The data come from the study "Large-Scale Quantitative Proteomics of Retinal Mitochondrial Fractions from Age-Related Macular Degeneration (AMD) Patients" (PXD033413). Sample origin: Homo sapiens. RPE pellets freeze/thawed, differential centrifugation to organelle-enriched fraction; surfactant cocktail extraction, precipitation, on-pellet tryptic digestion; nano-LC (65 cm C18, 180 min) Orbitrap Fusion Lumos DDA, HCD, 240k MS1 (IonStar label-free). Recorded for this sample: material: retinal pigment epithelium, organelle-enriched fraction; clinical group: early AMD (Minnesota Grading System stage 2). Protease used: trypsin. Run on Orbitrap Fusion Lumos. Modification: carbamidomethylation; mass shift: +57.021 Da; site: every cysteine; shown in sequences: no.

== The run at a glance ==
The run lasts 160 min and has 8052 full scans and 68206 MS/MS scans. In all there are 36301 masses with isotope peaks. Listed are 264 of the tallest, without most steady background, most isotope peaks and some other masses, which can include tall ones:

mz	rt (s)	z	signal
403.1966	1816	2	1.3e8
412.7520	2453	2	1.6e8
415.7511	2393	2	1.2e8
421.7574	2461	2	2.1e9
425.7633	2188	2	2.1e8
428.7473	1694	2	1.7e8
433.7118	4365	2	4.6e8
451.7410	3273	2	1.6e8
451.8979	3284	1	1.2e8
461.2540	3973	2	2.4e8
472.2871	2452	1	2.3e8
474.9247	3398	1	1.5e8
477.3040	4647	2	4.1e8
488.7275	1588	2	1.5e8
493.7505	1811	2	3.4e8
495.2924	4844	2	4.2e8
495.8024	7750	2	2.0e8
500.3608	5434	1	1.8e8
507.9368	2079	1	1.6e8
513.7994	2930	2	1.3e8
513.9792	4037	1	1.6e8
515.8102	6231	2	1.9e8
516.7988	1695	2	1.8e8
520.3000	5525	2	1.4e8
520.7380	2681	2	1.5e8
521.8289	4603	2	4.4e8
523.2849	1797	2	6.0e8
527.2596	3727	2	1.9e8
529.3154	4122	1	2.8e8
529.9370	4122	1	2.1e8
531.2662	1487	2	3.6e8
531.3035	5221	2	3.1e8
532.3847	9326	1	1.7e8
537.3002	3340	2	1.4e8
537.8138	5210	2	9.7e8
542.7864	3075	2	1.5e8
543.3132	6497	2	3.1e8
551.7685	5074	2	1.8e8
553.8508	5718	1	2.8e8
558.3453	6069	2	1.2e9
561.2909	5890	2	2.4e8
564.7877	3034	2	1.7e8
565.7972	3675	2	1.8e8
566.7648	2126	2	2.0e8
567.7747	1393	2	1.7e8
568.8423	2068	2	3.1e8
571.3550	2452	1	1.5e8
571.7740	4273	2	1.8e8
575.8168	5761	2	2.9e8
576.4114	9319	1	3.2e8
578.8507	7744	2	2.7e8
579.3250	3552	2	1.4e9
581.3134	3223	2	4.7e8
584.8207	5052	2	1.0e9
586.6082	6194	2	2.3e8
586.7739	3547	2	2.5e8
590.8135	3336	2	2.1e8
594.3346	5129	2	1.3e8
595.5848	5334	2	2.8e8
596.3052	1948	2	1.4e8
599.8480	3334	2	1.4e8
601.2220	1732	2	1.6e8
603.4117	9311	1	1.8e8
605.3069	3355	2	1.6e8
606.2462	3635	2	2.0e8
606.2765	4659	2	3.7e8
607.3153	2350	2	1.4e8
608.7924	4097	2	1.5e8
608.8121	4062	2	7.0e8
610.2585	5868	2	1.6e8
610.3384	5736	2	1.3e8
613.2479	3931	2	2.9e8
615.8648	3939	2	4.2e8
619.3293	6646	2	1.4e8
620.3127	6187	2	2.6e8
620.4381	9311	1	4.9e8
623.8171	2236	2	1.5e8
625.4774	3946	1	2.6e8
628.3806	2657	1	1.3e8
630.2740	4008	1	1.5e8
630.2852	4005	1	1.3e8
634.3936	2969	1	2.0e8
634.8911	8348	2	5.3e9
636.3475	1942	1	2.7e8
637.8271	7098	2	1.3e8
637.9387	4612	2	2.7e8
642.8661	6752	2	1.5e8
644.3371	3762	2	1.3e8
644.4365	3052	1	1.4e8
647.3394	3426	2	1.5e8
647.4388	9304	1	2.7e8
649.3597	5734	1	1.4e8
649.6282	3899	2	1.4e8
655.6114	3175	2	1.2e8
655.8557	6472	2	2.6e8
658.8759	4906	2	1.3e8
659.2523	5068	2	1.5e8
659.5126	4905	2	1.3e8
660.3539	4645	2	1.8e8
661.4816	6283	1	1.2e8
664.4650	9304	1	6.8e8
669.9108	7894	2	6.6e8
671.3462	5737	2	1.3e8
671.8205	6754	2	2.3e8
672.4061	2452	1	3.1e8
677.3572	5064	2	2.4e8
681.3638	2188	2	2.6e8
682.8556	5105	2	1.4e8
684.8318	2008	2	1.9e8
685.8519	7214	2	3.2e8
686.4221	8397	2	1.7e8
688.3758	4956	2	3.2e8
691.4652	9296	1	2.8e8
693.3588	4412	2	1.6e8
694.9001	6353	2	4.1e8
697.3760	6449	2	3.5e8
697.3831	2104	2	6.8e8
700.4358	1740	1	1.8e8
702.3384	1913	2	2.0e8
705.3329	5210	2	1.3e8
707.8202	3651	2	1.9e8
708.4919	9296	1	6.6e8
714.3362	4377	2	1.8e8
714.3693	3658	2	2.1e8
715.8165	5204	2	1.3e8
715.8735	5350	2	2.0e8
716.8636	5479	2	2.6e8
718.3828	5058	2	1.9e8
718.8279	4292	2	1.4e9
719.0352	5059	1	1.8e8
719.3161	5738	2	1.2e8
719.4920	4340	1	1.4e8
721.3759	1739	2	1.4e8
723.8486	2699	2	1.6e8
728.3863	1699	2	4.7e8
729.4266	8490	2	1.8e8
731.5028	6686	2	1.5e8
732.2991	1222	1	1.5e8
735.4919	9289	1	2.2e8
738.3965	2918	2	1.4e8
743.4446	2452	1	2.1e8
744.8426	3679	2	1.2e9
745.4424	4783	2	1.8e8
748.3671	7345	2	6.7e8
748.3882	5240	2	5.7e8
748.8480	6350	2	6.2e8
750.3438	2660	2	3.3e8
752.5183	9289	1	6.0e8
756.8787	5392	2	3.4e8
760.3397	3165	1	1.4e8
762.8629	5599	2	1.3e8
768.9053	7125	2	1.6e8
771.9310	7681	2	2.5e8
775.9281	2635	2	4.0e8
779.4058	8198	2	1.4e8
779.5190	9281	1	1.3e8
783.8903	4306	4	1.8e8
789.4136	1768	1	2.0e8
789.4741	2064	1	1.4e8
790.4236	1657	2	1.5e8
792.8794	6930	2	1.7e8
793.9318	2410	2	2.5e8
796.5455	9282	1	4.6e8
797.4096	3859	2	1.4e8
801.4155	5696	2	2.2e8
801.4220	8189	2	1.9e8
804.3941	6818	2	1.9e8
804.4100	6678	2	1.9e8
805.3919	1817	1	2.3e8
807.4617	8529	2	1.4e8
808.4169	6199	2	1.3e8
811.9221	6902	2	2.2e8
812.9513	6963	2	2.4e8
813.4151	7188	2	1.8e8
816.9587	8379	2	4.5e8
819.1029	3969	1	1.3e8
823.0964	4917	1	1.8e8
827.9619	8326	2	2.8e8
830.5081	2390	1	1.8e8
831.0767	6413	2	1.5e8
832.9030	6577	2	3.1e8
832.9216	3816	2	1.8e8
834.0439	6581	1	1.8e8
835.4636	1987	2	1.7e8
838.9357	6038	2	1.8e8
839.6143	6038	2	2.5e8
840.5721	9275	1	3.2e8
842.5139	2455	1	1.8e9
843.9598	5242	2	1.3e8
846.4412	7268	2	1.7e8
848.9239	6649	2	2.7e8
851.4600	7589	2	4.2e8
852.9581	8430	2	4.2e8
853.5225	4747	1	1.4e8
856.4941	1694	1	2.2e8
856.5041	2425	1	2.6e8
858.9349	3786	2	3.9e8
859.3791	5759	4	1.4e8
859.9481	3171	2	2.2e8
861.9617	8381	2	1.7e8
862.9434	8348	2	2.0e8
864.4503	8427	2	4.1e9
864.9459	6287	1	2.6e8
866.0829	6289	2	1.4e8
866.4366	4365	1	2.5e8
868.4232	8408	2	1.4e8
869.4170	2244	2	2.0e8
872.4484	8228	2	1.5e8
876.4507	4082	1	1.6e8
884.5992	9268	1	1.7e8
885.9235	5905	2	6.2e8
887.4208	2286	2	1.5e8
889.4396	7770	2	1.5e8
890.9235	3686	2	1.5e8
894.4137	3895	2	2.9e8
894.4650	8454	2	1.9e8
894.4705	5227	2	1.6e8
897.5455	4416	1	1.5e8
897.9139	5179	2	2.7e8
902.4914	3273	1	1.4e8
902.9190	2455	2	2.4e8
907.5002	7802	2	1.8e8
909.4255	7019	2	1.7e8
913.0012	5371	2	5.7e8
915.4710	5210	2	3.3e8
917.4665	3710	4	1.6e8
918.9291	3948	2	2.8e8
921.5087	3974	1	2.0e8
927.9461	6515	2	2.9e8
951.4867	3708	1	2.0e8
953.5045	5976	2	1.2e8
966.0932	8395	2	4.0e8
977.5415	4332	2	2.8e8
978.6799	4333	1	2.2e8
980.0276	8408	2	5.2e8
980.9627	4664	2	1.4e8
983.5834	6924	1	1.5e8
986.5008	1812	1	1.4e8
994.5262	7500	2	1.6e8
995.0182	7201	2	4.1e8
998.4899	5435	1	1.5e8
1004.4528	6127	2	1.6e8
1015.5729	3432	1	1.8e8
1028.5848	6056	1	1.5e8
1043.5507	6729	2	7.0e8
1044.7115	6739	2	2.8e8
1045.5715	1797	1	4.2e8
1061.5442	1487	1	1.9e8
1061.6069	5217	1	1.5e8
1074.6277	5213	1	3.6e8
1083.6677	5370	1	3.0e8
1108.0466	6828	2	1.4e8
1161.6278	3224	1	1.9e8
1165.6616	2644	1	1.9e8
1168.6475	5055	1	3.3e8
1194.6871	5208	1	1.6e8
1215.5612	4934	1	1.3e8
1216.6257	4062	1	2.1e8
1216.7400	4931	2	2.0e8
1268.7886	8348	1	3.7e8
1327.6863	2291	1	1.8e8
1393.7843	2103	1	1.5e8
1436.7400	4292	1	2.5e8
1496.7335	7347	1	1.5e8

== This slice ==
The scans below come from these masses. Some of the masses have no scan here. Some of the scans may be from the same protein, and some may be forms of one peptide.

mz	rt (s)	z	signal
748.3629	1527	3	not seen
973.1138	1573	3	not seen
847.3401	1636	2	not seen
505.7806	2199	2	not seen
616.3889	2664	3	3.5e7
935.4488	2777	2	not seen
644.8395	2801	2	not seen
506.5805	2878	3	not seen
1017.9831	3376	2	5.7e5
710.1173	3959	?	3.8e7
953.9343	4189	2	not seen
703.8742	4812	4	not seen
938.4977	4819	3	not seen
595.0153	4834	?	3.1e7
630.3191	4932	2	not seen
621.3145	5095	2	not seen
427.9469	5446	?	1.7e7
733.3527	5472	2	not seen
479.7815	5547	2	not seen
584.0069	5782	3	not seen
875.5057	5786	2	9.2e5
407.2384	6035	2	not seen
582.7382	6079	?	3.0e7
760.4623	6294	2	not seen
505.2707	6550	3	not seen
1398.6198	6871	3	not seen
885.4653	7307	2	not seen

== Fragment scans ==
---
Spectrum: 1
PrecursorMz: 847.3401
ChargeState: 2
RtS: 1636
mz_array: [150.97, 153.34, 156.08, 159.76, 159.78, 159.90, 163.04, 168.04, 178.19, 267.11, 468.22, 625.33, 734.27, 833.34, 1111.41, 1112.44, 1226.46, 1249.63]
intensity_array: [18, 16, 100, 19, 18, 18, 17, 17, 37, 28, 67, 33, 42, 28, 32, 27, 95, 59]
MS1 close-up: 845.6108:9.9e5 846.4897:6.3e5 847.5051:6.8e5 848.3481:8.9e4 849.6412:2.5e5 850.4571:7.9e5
Peak identities:
- 156.08: y1
- 267.11: y2-17
- 468.22: y4
- 734.27: b6
- 833.34: b7
- 1226.46: b10
Best match: RMDSEDVYDDPSQH (confidence 90%)
From: a variant or close relative of Prominin-1 (PROM1, O43490)

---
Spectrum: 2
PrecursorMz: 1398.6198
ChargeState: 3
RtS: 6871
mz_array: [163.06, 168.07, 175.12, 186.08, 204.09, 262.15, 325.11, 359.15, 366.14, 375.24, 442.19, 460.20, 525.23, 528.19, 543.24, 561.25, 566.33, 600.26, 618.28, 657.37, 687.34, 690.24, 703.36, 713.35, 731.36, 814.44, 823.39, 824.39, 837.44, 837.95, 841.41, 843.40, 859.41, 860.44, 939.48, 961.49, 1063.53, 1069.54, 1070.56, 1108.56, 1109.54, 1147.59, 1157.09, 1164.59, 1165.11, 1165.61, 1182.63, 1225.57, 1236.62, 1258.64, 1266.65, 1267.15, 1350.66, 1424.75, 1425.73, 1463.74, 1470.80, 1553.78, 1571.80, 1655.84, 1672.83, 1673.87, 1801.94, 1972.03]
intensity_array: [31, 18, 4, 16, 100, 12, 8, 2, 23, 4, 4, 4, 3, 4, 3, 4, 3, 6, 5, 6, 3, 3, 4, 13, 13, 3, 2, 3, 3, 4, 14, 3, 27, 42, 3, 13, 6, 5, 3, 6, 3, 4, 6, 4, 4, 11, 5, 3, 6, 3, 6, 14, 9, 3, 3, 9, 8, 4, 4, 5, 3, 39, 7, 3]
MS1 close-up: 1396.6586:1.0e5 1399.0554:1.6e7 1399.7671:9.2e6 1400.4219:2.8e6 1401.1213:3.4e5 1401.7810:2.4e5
Peak identities:
- 168.07: HexNAc-2H2O
- 175.12: y1
- 186.08: HexNAc-H2O
- 204.09: HexNAc
- 262.15: y2
- 359.15: b4
- 366.14: HexHexNAc
- 375.24: y3
- 442.19: b5-18
- 460.20: b5
- 528.19: Hex2HexNAc
- 543.24: b6-18
- 561.25: b6
- 600.26: b7-18
- 618.28: b7
- 657.37: y6
- 703.36: a8
- 713.35: b8-18
- 731.36: b8
- 841.41: b9-18
- 859.41: b9
- 1069.54: b11
- 1070.56: y20-17(2+)
- 1147.59: y10
- 1165.11: Y0(2+)
- 1165.61: b12-17
- 1182.63: b12
- 1266.65: Y1(2+)
- 1267.15: Y1(2+) isotope
- 1424.75: b14
- 1470.80: y13
- 1553.78: b15-18
- 1571.80: b15
- 1655.84: b16-17
- 1672.83: b16
Best match: TAADTTGLQPILNQFTPAN(HexNAc2Hex9)ISR (confidence 90%)
From: Integrin alpha-V (ITGAV, P06756)

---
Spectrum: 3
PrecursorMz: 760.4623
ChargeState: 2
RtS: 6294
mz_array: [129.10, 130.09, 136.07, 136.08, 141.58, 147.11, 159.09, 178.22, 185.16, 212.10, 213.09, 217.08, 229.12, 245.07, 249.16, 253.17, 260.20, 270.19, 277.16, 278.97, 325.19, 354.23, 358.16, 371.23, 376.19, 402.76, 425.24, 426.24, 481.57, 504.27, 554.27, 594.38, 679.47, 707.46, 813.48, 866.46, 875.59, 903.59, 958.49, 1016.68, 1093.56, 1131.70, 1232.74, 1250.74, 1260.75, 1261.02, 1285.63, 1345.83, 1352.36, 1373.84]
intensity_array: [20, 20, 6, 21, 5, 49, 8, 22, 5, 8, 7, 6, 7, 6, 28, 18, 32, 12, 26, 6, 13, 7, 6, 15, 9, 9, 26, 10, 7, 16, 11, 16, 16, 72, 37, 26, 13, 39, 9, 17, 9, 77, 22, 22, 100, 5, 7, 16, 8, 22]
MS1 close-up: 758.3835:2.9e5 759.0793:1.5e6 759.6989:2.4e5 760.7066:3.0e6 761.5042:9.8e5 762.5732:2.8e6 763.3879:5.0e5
Peak identities:
- 129.10: y1-18
- 130.09: y1-17
- 147.11: y1
- 212.10: int. PN
- 229.12: int. LD
- 253.17: b2-17
- 260.20: y2
- 270.19: b2
- 325.19: int. PNI
- 354.23: b6(2+)
- 371.23: y3-18
- 402.76: b7(2+)
- 425.24: int. PVLD
- 504.27: y4
- 594.38: b5
- 679.47: a6
- 707.46: b6
- 813.48: y7
- 875.59: a8
- 903.59: b8
- 1016.68: b9
- 1131.70: b10
- 1232.74: y11-18
- 1250.74: y11
- 1260.75: b11
- 1345.83: a12
- 1373.84: b12
Best match: LRPNIIPVLDEIK (confidence 99%)
From: Prominin-1 (PROM1, O43490)

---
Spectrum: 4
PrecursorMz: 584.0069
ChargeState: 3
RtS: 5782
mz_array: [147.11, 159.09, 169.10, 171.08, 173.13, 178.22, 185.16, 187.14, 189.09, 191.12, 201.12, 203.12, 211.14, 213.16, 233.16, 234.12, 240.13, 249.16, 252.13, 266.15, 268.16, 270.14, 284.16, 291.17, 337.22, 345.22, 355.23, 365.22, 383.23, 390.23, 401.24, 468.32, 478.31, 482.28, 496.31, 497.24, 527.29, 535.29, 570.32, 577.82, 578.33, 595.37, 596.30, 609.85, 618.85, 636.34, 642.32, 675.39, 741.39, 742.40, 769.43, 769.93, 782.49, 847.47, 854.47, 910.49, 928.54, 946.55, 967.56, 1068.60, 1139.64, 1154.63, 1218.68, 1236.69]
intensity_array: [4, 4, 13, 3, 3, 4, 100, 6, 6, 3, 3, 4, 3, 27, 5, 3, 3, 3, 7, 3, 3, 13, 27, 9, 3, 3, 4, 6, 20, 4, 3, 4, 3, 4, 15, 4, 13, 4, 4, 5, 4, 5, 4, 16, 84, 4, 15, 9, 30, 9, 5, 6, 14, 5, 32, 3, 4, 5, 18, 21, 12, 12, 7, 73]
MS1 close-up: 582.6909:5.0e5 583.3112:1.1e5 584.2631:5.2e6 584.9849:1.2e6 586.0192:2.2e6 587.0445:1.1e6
Peak identities:
- 147.11: y1
- 169.10: int. PA
- 171.08: int. ST-18
- 173.13: int. IS-28
- 185.16: a2
- 189.09: int. ST
- 201.12: int. IS
- 211.14: int. IP
- 213.16: b2
- 252.13: int. PAT-18
- 270.14: int. PAT
- 291.17: y3
- 383.23: b4-18
- 390.23: y4
- 401.24: b4
- 496.31: b5-18
- 527.29: y5
- 570.32: y11(2+)
- 578.33: prec-17(3+)
- 609.85: y12-18(2+)
- 618.85: y12(2+)
- 642.32: y6
- 675.39: y13(2+)
- 741.39: y7
- 769.43: y15(2+)
- 769.93: y15(2+) isotope
- 854.47: y8
- 967.56: y9
- 1068.60: y10
- 1139.64: y11
- 1218.68: y12-18
- 1236.69: y12
Best match: VISTIPATLLVDHVGSK (confidence 99%)
From: Solute carrier family 2, facilitated glucose transporter member 12 (SLC2A12, Q8TD20)

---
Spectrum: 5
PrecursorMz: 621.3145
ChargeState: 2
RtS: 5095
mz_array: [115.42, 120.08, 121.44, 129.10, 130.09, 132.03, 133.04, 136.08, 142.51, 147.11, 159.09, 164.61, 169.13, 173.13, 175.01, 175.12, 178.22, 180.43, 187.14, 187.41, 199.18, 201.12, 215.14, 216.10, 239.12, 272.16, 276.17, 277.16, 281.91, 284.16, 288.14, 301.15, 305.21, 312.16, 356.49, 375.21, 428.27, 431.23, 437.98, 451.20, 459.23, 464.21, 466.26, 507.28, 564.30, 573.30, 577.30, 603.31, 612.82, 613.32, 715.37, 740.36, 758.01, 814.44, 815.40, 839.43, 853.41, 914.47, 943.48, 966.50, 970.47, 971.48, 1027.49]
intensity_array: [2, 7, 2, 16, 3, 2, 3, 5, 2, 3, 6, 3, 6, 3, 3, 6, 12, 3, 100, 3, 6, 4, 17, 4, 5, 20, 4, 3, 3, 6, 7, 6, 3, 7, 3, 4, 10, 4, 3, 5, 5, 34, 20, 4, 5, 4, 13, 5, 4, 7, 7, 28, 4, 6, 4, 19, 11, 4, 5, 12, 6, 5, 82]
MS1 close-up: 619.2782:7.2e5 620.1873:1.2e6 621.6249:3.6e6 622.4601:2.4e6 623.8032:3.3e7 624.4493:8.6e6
Peak identities:
- 129.10: y1-18
- 130.09: y1-17
- 136.08: Imm-Y
- 147.11: y1
- 187.14: a2
- 215.14: b2
- 272.16: b3
- 277.16: int. YI
- 288.14: int. GMV
- 301.15: y3
- 451.20: int. GMVY
- 464.21: y4
- 577.30: y5
- 740.36: y6
- 839.43: y7
- 970.47: y8
- 1027.49: y9
Best match: TLGMVYIYD(-h2o)GK (confidence 90%)
From: Integrin alpha-V (ITGAV, P06756)

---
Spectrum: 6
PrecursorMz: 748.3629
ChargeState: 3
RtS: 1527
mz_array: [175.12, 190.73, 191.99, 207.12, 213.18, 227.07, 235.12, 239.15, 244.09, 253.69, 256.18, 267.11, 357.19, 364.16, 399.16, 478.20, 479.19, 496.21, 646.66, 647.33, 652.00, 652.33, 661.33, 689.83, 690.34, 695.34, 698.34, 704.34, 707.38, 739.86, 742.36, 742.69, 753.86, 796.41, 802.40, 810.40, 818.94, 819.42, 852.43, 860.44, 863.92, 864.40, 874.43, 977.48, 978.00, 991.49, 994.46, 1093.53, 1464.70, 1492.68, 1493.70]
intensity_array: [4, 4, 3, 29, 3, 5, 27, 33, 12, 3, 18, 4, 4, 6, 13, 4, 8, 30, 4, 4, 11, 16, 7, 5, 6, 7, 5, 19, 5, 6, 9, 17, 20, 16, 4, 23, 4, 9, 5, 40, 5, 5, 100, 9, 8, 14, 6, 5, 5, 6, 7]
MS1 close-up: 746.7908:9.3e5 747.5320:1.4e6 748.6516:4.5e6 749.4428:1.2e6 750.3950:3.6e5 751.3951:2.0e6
Peak identities:
- 207.12: int. PH-28
- 235.12: int. PH
- 239.15: b2-17
- 244.09: y2-18
- 256.18: b2
- 267.11: int. HE
- 364.16: int. PHE
- 399.16: y3
- 478.20: y4-18
- 479.19: y4-17
- 496.21: y4
- 689.83: b11(2+)
- 690.34: b6-17
- 704.34: y11(2+)
- 707.38: b6
- 742.36: prec-18(3+)
- 742.69: prec-17(3+)
- 753.86: b12(2+)
- 810.40: b13(2+)
- 874.43: b14(2+)
- 991.49: b16(2+)
- 994.46: y8
- 1093.53: b9
Best match: VRPPQEEQEREQLQPHEN (confidence 99%)
From: Integrin alpha-V (ITGAV, P06756)

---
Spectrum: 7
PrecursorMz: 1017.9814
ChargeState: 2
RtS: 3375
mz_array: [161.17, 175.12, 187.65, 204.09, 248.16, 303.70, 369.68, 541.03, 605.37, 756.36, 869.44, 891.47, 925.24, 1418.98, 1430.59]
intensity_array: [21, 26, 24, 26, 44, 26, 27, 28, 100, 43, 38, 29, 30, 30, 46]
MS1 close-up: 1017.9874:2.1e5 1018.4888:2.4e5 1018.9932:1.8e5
Peak identities:
- 248.16: y2
- 605.37: y5
- 891.47: y8
- 1430.59: b12
Best match: KLCNSQSYYNGDPFITK (confidence 60%)
From: Granzyme K (GZMK, P49863), if the peptide is right

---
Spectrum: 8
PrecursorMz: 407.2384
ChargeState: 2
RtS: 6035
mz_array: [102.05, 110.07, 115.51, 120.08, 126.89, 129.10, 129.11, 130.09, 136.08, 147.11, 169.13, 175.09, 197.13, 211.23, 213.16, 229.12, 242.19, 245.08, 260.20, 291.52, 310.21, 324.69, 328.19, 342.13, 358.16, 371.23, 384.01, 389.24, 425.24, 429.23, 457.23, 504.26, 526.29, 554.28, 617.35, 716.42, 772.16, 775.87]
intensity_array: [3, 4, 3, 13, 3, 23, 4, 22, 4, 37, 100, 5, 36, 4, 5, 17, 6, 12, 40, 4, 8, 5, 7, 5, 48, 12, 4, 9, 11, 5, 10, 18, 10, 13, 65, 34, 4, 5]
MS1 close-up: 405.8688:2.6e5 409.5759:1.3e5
Against scan 3, this peptide measures about 706.45 Da lighter. Shared peaks include that scan's y1, y2 and y4.
Peak identities:
- 102.05: Imm-E
- 129.10: y1-18
- 130.09: y1-17
- 147.11: y1
- 169.13: a2
- 197.13: b2
- 213.16: int. VL
- 229.12: int. LD
- 242.19: y2-18
- 245.08: int. DE
- 260.20: y2
- 310.21: b3
- 328.19: int. VLD
- 358.16: int. LDE
- 371.23: y3-18
- 389.24: y3
- 425.24: b4
- 457.23: int. VLDE
- 504.26: y4
- 526.29: a5
- 554.28: b5
- 617.35: y5
- 716.42: y6
Best match: PVLDEIK (confidence 99%)
From: Prominin-1 (PROM1, O43490)

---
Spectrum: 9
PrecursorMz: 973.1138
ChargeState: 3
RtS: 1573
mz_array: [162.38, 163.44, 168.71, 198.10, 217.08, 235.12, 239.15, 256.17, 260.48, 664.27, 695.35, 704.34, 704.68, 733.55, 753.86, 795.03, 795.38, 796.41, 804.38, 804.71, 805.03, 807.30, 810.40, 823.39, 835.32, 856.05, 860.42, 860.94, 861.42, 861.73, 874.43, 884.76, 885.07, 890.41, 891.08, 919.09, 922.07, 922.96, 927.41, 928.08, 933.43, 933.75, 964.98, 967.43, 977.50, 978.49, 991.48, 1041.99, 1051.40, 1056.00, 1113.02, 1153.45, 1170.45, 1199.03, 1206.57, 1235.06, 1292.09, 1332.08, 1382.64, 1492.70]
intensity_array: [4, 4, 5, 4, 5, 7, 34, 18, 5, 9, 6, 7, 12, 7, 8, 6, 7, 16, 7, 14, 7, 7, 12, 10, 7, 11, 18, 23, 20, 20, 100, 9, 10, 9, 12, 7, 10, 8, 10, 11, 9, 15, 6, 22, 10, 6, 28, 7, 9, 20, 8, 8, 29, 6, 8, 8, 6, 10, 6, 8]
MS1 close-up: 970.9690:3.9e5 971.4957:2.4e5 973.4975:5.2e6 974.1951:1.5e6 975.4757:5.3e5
Relative to scan 6, the neutral mass is about 674.25 Da heavier. The peaks in common include that scan's b2, b12(2+), b13(2+), b14(2+) and b16(2+). Shifted by that mass: that scan's y4 to 1170.45 (y11 here).
Peak identities:
- 239.15: b2-17
- 256.17: b2
- 753.86: b12(2+)
- 807.30: y8
- 810.40: b13(2+)
- 874.43: b14(2+)
- 922.96: b15(2+)
- 967.43: prec-17(3+)
- 991.48: b16(2+)
- 1056.00: b17(2+)
- 1113.02: b18(2+)
- 1170.45: y11
Best match: VRPPQEEQEREQLQPHENGEGNSET (confidence 90%)
From: Integrin alpha-V (ITGAV, P06756)

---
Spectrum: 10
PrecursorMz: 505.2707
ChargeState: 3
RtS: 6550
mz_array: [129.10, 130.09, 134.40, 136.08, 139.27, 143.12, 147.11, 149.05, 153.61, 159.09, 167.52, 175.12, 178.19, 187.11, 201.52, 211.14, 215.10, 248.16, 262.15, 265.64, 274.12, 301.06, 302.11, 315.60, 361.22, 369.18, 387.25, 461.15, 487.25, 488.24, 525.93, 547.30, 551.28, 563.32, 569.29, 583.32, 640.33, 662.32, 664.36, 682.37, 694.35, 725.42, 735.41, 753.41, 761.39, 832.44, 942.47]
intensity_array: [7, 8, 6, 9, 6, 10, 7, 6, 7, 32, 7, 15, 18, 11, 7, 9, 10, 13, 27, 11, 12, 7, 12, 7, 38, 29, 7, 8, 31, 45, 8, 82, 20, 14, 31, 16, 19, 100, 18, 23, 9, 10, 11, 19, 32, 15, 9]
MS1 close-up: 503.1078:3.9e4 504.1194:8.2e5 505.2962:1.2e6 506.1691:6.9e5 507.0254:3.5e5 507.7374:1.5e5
Peak identities:
- 159.09: Imm-W
- 175.12: y1
- 187.11: int. VS
- 211.14: b2
- 215.10: int. VD
- 262.15: y2
- 265.64: y4-17(2+)
- 274.12: int. DW-28
- 302.11: int. DW
- 361.22: y3
- 369.18: int. PAAE
- 547.30: y4
- 551.28: b6-18
- 569.29: b6
- 662.32: y5
- 664.36: b7-18
- 682.37: b7
- 753.41: b8
- 761.39: y6
- 832.44: y7
Best match: LPAAESLAVDWVSR (confidence 99%)
From: Low-density lipoprotein receptor-related protein 2 (LRP2, P98164)

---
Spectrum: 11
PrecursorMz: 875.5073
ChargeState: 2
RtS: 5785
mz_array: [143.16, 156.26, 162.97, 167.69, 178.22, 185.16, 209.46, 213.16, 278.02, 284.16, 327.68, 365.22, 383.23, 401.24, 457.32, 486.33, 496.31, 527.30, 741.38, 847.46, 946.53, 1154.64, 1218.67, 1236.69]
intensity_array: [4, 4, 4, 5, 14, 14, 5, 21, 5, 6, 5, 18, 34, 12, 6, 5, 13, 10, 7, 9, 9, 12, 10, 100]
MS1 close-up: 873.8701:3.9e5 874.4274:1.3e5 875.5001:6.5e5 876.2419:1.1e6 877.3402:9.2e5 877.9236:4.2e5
Same neutral mass as scan 4, in a different charge state and at about the same time. The peaks in common include scan 4's b2, b4, y5, y7 and y12.
Peak identities:
- 185.16: a2
- 213.16: b2
- 383.23: b4-18
- 401.24: b4
- 496.31: b5-18
- 527.30: y5
- 741.38: y7
- 1218.67: y12-18
- 1236.69: y12
Best match: VISTIPATLLVDHVGSK (confidence 90%)
From: Solute carrier family 2, facilitated glucose transporter member 12 (SLC2A12, Q8TD20)

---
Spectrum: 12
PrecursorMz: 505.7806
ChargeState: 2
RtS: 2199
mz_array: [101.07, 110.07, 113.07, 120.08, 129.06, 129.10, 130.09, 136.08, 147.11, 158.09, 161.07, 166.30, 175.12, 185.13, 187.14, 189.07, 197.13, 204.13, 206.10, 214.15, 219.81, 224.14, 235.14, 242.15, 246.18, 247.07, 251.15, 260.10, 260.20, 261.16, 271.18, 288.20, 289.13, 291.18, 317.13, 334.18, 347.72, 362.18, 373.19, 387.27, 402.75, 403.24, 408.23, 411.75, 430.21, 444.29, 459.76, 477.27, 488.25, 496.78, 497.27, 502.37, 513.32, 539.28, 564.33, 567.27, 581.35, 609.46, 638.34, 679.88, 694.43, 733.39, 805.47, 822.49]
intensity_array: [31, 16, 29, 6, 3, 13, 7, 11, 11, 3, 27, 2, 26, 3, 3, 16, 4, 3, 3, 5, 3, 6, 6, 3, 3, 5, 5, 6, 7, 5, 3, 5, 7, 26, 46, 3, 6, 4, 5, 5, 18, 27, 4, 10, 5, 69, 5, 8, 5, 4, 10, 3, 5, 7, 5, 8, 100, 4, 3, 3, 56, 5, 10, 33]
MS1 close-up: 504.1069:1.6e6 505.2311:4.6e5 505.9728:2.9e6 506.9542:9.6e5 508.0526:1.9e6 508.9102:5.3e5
Peak identities:
- 101.07: Imm-Q
- 110.07: Imm-H
- 158.09: y1-17
- 161.07: a2
- 175.12: y1
- 189.07: b2
- 214.15: int. QL-28
- 242.15: int. QL
- 251.15: int. LH
- 260.10: int. MQ
- 271.18: y2-17
- 288.20: y2
- 289.13: a3
- 291.18: y5(2+)
- 317.13: b3
- 347.72: y6(2+)
- 362.18: b7(2+)
- 373.19: int. MQL
- 387.27: y3
- 403.24: y7-17(2+)
- 411.75: y7(2+)
- 430.21: b4
- 444.29: y4
- 477.27: y8(2+)
- 496.78: prec-18(2+)
- 497.27: prec-17(2+)
- 539.28: a5
- 564.33: y5-17
- 567.27: b5
- 581.35: y5
- 694.43: y6
- 805.47: y7-17
- 822.49: y7
Best match: GMQLHGVLR (confidence 99%)
From: Extended synaptotagmin-1 (ESYT1, Q9BSJ8)

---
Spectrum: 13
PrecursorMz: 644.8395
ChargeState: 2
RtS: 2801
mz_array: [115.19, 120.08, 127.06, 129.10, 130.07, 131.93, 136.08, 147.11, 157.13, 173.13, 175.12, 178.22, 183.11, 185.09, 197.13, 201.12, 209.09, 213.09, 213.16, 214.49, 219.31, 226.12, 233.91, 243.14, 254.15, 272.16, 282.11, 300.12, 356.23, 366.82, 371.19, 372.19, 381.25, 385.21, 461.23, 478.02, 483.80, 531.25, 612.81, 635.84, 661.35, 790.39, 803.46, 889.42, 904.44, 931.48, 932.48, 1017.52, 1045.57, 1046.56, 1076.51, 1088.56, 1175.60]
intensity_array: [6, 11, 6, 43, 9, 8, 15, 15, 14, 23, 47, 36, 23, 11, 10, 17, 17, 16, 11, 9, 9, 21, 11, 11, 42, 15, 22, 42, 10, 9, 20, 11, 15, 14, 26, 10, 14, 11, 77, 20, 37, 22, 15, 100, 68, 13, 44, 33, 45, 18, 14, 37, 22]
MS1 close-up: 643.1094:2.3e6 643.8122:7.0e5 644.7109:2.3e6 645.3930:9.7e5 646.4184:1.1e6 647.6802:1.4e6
Peak identities:
- 129.10: y1-18
- 147.11: y1
- 173.13: a2
- 183.11: b2-18
- 201.12: b2
- 254.15: b3-18
- 272.16: b3
- 372.19: y3-18
- 461.23: y4
- 635.84: prec-18(2+)
- 661.35: y6
- 790.39: y7
- 904.44: y8
- 1017.52: y9
- 1088.56: y10
- 1175.60: y11
Best match: LSALNESLAQDK (confidence 99%)
From: Rootletin (CROCC, Q5TZA2) (or a close relative)

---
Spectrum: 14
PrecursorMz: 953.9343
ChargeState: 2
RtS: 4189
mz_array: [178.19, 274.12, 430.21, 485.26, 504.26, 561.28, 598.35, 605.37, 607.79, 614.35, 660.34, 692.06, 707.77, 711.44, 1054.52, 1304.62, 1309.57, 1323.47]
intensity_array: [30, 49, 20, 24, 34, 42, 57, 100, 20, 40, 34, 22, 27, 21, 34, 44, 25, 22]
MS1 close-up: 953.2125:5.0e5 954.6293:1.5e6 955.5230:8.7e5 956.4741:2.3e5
Peak identities:
- 274.12: b2
- 605.37: y5
- 1054.52: y9
- 1304.62: y11
Best match: LCNSQSYYNGDPFITK (confidence 90%)
From: Granzyme K (GZMK, P49863)

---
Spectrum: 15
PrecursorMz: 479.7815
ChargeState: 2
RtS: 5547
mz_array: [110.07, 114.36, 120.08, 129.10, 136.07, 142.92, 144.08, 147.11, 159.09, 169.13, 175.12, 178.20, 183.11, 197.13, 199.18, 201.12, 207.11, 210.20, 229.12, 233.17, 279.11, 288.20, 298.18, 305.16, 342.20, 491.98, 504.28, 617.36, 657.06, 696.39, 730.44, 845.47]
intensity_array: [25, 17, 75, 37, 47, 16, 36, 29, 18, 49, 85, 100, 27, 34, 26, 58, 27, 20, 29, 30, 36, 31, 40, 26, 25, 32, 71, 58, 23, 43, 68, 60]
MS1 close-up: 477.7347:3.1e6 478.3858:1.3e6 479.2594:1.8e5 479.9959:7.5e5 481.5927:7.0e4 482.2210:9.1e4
Peak identities:
- 175.12: y1
- 201.12: a2
- 229.12: b2
- 288.20: y2
- 342.20: b3
- 504.28: y4
- 617.36: y5
- 730.44: y6
- 845.47: y7
Best match: LDLISELR (confidence 99%)
From: WASH complex subunit 4 (WASHC4, Q2M389)

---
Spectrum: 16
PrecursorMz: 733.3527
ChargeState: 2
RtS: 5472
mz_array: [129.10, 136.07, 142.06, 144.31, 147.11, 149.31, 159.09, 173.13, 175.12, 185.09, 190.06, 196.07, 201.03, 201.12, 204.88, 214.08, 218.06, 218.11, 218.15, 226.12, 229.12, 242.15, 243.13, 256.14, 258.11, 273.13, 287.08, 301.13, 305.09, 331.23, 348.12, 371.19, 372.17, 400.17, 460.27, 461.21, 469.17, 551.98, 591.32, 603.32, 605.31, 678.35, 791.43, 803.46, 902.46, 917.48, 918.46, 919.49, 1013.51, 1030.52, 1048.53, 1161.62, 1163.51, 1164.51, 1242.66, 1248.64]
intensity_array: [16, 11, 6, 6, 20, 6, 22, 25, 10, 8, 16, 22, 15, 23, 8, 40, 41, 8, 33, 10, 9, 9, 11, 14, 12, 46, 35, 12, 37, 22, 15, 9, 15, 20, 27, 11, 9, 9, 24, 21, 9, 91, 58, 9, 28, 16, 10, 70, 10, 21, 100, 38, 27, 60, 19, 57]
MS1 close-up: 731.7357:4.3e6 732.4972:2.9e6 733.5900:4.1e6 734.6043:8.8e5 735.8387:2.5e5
Peak identities:
- 129.10: y1-18
- 147.11: y1
- 190.06: a2
- 201.12: y2-17
- 218.06: b2
- 218.15: y2
- 242.15: int. QI
- 243.13: int. LE
- 258.11: int. EQ
- 287.08: b3-18
- 305.09: b3
- 331.23: y3
- 348.12: int. SME
- 371.19: int. LEQ
- 400.17: b4-18
- 460.27: y4
- 461.21: int. ISME
- 591.32: y5
- 678.35: y6
- 791.43: y7
- 902.46: y8-17
- 919.49: y8
- 1030.52: y9-18
- 1048.53: y9
- 1161.62: y10
- 1248.64: y11
Best match: GCSLEQISMELAK (confidence 99%)
From: Solute carrier family 2, facilitated glucose transporter member 12 (SLC2A12, Q8TD20)

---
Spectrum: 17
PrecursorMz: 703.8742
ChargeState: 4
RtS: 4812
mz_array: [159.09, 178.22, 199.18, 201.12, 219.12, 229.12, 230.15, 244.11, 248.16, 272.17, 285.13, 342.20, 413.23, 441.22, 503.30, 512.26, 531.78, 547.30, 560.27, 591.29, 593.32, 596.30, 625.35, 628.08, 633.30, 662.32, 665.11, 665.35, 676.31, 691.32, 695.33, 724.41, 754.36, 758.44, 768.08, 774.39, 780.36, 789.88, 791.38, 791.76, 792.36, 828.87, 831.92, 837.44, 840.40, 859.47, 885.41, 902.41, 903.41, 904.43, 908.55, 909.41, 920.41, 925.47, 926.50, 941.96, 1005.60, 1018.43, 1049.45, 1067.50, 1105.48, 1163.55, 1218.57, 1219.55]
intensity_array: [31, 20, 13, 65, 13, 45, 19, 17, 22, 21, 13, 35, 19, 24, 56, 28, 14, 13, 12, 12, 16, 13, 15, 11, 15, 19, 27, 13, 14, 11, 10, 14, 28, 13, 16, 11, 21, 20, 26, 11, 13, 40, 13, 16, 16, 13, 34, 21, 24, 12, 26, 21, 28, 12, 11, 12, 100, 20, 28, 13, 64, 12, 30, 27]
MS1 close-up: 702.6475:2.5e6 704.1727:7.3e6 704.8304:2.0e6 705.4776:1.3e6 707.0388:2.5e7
Peak identities:
- 230.15: y2-18
- 248.16: y2
- 413.23: a4
- 441.22: b4
- 503.30: y9(2+)
- 512.26: b5
- 531.78: b11(2+)
- 596.30: b12(2+)
- 625.35: b6
- 628.08: y24(4+)
- 676.31: b13(2+)
- 724.41: b7
- 754.36: b15(2+)
- 789.88: b16(2+)
- 840.40: b17(2+)
- 908.55: y8
- 1005.60: y9
Best match: GVFHAIVSGGHECGVATKPGIYTLLTK (confidence 99%)
From: Granzyme K (GZMK, P49863)
Likely interfering peptide: DLLLTSSYLSDSGSTGEHTK (3+), giving b2 229.12, b3 342.20, y9 903.41, y11 1105.48, y12 1218.57

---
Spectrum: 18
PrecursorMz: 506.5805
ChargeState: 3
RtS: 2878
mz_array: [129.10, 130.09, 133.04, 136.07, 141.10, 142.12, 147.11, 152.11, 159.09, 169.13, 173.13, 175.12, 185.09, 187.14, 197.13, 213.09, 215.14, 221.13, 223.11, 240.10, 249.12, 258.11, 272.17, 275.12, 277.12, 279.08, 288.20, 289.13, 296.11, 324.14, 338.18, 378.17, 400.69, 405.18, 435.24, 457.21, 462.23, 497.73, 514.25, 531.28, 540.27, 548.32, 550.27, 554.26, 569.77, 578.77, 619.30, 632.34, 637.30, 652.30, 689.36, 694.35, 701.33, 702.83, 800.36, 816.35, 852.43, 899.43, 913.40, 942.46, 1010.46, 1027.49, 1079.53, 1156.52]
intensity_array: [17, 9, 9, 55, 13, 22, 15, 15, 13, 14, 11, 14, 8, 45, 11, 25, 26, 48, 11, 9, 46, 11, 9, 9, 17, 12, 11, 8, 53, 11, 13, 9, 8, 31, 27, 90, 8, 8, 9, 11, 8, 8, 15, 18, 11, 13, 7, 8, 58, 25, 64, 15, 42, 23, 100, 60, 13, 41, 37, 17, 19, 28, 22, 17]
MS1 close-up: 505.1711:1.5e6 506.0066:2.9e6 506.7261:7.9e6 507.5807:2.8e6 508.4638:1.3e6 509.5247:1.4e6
Peak identities:
- 129.10: y1-18
- 130.09: y1-17
- 133.04: Imm-C(cam)
- 136.07: Imm-Y
- 147.11: y1
- 187.14: a2
- 197.13: b2-18
- 215.14: b2
- 378.17: int. TFE
- 400.69: y6(2+)
- 405.18: int. FEQ
- 435.24: y3
- 514.25: y8(2+)
- 550.27: y4
- 569.77: y9-18(2+)
- 578.77: y9(2+)
- 619.30: b5
- 637.30: y5
- 652.30: y10(2+)
- 702.83: y11(2+)
- 800.36: y6
- 899.43: y7
- 1010.46: y8-17
- 1027.49: y8
- 1156.52: y9
Best match: LTFEQVYSDCKK (confidence 99%)
From: Prominin-1 (PROM1, O43490)
Likely interfering peptide: VPDFSEYR (2+), giving y1 175.12, y2 338.18, y4 554.26, y5 701.33, y6 816.35, y7 913.40

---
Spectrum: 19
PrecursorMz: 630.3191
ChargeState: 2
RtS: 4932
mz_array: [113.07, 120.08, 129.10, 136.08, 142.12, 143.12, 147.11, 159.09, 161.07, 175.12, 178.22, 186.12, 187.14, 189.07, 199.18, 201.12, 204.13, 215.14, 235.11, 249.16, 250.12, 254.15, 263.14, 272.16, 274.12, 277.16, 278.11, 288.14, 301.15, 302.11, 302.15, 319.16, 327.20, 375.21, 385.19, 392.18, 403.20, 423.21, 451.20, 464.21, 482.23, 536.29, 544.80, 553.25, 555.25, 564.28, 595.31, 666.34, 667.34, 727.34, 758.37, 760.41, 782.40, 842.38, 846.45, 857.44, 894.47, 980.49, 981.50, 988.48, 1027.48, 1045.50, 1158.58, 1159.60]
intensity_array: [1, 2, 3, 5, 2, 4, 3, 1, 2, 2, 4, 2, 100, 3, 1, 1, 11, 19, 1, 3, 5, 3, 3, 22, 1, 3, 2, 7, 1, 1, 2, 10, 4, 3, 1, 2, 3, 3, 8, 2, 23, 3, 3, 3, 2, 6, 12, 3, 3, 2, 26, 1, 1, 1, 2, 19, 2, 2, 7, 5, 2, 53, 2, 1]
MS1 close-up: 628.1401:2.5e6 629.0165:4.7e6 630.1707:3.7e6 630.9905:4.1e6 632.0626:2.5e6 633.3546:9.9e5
Against scan 5, the neutral mass is about 18.01 Da heavier. Shared peaks include that scan's b2, b3 and y1. Moved by the same mass: that scan's y3 to 319.16, y4 to 482.23, y5 to 595.31, y6 to 758.37, y7 to 857.44.
Peak identities:
- 129.10: y1-18
- 136.08: Imm-Y
- 147.11: y1
- 161.07: int. GM-28
- 186.12: y2-18
- 187.14: a2
- 189.07: int. GM
- 204.13: y2
- 215.14: b2
- 249.16: int. YI-28
- 254.15: b3-18
- 263.14: int. VY
- 272.16: b3
- 277.16: int. YI
- 288.14: int. GMV
- 301.15: y3-18
- 302.15: int. LGM
- 319.16: y3
- 375.21: a4
- 385.19: b4-18
- 392.18: int. IYD
- 403.20: b4
- 451.20: int. GMVY
- 464.21: y4-18
- 482.23: y4
- 595.31: y5
- 758.37: y6
- 857.44: y7
- 988.48: y8
- 1045.50: y9
- 1158.58: y10
Best match: TLGMVYIYDGK (confidence 99%)
From: Integrin alpha-V (ITGAV, P06756)

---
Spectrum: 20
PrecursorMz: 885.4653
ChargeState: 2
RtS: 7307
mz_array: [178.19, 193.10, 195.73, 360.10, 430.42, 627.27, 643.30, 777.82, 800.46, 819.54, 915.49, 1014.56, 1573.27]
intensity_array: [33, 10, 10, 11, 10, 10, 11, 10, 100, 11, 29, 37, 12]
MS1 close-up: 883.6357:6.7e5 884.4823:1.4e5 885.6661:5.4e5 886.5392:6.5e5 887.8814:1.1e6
Peak identities:
- 360.10: int. EDD
- 643.30: b6
- 800.46: y7
- 915.49: y8
- 1014.56: y9
Best match: LGLEDDIVDPSNTLLR (confidence 90%)
From: FYVE, RhoGEF and PH domain-containing protein 2 (FGD2, Q7Z6J4)

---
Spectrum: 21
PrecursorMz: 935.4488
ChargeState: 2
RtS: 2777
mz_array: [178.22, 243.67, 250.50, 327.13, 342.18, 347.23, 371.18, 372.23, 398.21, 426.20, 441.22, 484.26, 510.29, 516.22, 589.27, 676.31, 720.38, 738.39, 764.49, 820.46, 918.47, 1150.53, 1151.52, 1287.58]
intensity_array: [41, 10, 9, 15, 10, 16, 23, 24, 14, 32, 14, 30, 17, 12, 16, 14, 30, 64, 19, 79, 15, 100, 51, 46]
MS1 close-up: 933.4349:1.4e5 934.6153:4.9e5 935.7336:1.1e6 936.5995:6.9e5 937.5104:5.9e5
Peak identities:
- 371.18: b3
- 484.26: b4
- 720.38: b6
- 1150.53: y10
- 1287.58: y11
Best match: PLCLVHPSSETCNSIR (confidence 90%)
From: Prominin-1 (PROM1, O43490)

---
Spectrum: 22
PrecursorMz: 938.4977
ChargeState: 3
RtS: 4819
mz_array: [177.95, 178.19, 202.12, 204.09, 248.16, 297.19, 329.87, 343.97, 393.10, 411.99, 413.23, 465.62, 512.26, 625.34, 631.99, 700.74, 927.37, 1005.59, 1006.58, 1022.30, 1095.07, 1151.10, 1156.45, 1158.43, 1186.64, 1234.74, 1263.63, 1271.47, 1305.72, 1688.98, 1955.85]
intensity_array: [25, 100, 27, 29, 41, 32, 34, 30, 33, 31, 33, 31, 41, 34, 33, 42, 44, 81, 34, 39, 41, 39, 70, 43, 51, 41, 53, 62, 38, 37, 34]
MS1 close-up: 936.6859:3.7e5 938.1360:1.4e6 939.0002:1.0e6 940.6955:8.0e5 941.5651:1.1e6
Peak identities:
- 248.16: y2
- 512.26: b5
- 625.34: b6
- 1005.59: y9
- 1151.10: y22(2+)
- 1186.64: y23(2+)
- 1234.74: y11
Best match: GVFHAIVSGGHECGVATKPGIYTLLTK selected as M+1 (confidence 60%)
From: Granzyme K (GZMK, P49863), if the peptide is right

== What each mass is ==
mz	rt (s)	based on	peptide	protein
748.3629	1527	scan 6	VRPPQEEQEREQLQPHEN	ITGAV
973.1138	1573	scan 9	VRPPQEEQEREQLQPHENGEGNSET	ITGAV
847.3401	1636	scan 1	RMDSEDVYDDPSQH	a variant or close relative of PROM1
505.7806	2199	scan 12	GMQLHGVLR	ESYT1
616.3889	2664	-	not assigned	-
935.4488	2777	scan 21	PLCLVHPSSETCNSIR	PROM1
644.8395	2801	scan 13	LSALNESLAQDK	CROCC (or a close relative)
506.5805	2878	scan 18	LTFEQVYSDCKK	PROM1
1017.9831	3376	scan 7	KLCNSQSYYNGDPFITK (uncertain)	GZMK, if the peptide is right
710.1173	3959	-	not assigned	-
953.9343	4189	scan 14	LCNSQSYYNGDPFITK	GZMK
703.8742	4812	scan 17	GVFHAIVSGGHECGVATKPGIYTLLTK	GZMK
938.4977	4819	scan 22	GVFHAIVSGGHECGVATKPGIYTLLTK selected as M+1 (uncertain)	GZMK, if the peptide is right
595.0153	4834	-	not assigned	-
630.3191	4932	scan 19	TLGMVYIYDGK	ITGAV
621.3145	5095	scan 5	TLGMVYIYD(-h2o)GK	ITGAV
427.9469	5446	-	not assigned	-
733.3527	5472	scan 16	GCSLEQISMELAK	SLC2A12
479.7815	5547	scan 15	LDLISELR	WASHC4
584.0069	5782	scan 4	VISTIPATLLVDHVGSK	SLC2A12
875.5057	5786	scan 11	VISTIPATLLVDHVGSK	SLC2A12
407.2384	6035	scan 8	PVLDEIK	PROM1
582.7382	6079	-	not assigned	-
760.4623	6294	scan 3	LRPNIIPVLDEIK	PROM1
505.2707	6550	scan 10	LPAAESLAVDWVSR	LRP2
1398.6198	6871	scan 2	TAADTTGLQPILNQFTPAN(HexNAc2Hex9)ISR	ITGAV
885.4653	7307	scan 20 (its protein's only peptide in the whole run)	LGLEDDIVDPSNTLLR	FGD2 (rests on one peptide)

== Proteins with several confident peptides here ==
- Scans 1, 3, 8, 18 and 21: 5 peptides of Prominin-1 (PROM1, O43490) or of its close relatives.
- Scans 2, 5, 6, 9 and 19: 4 peptides of Integrin alpha-V (ITGAV, P06756). These scans cover residues 279-289, 597-618 and 1024-1048 of its 1048 residues.
- Scans 4, 11 and 16: 2 peptides of Solute carrier family 2, facilitated glucose transporter member 12 (SLC2A12, Q8TD20). These scans cover residues 328-344 and 554-566 of its 617 residues.
- Scans 14 and 17: 2 peptides of Granzyme K (GZMK, P49863). These scans cover residues 180-195 and 222-248 of its 264 residues. Scans 7 and 22 may belong here too.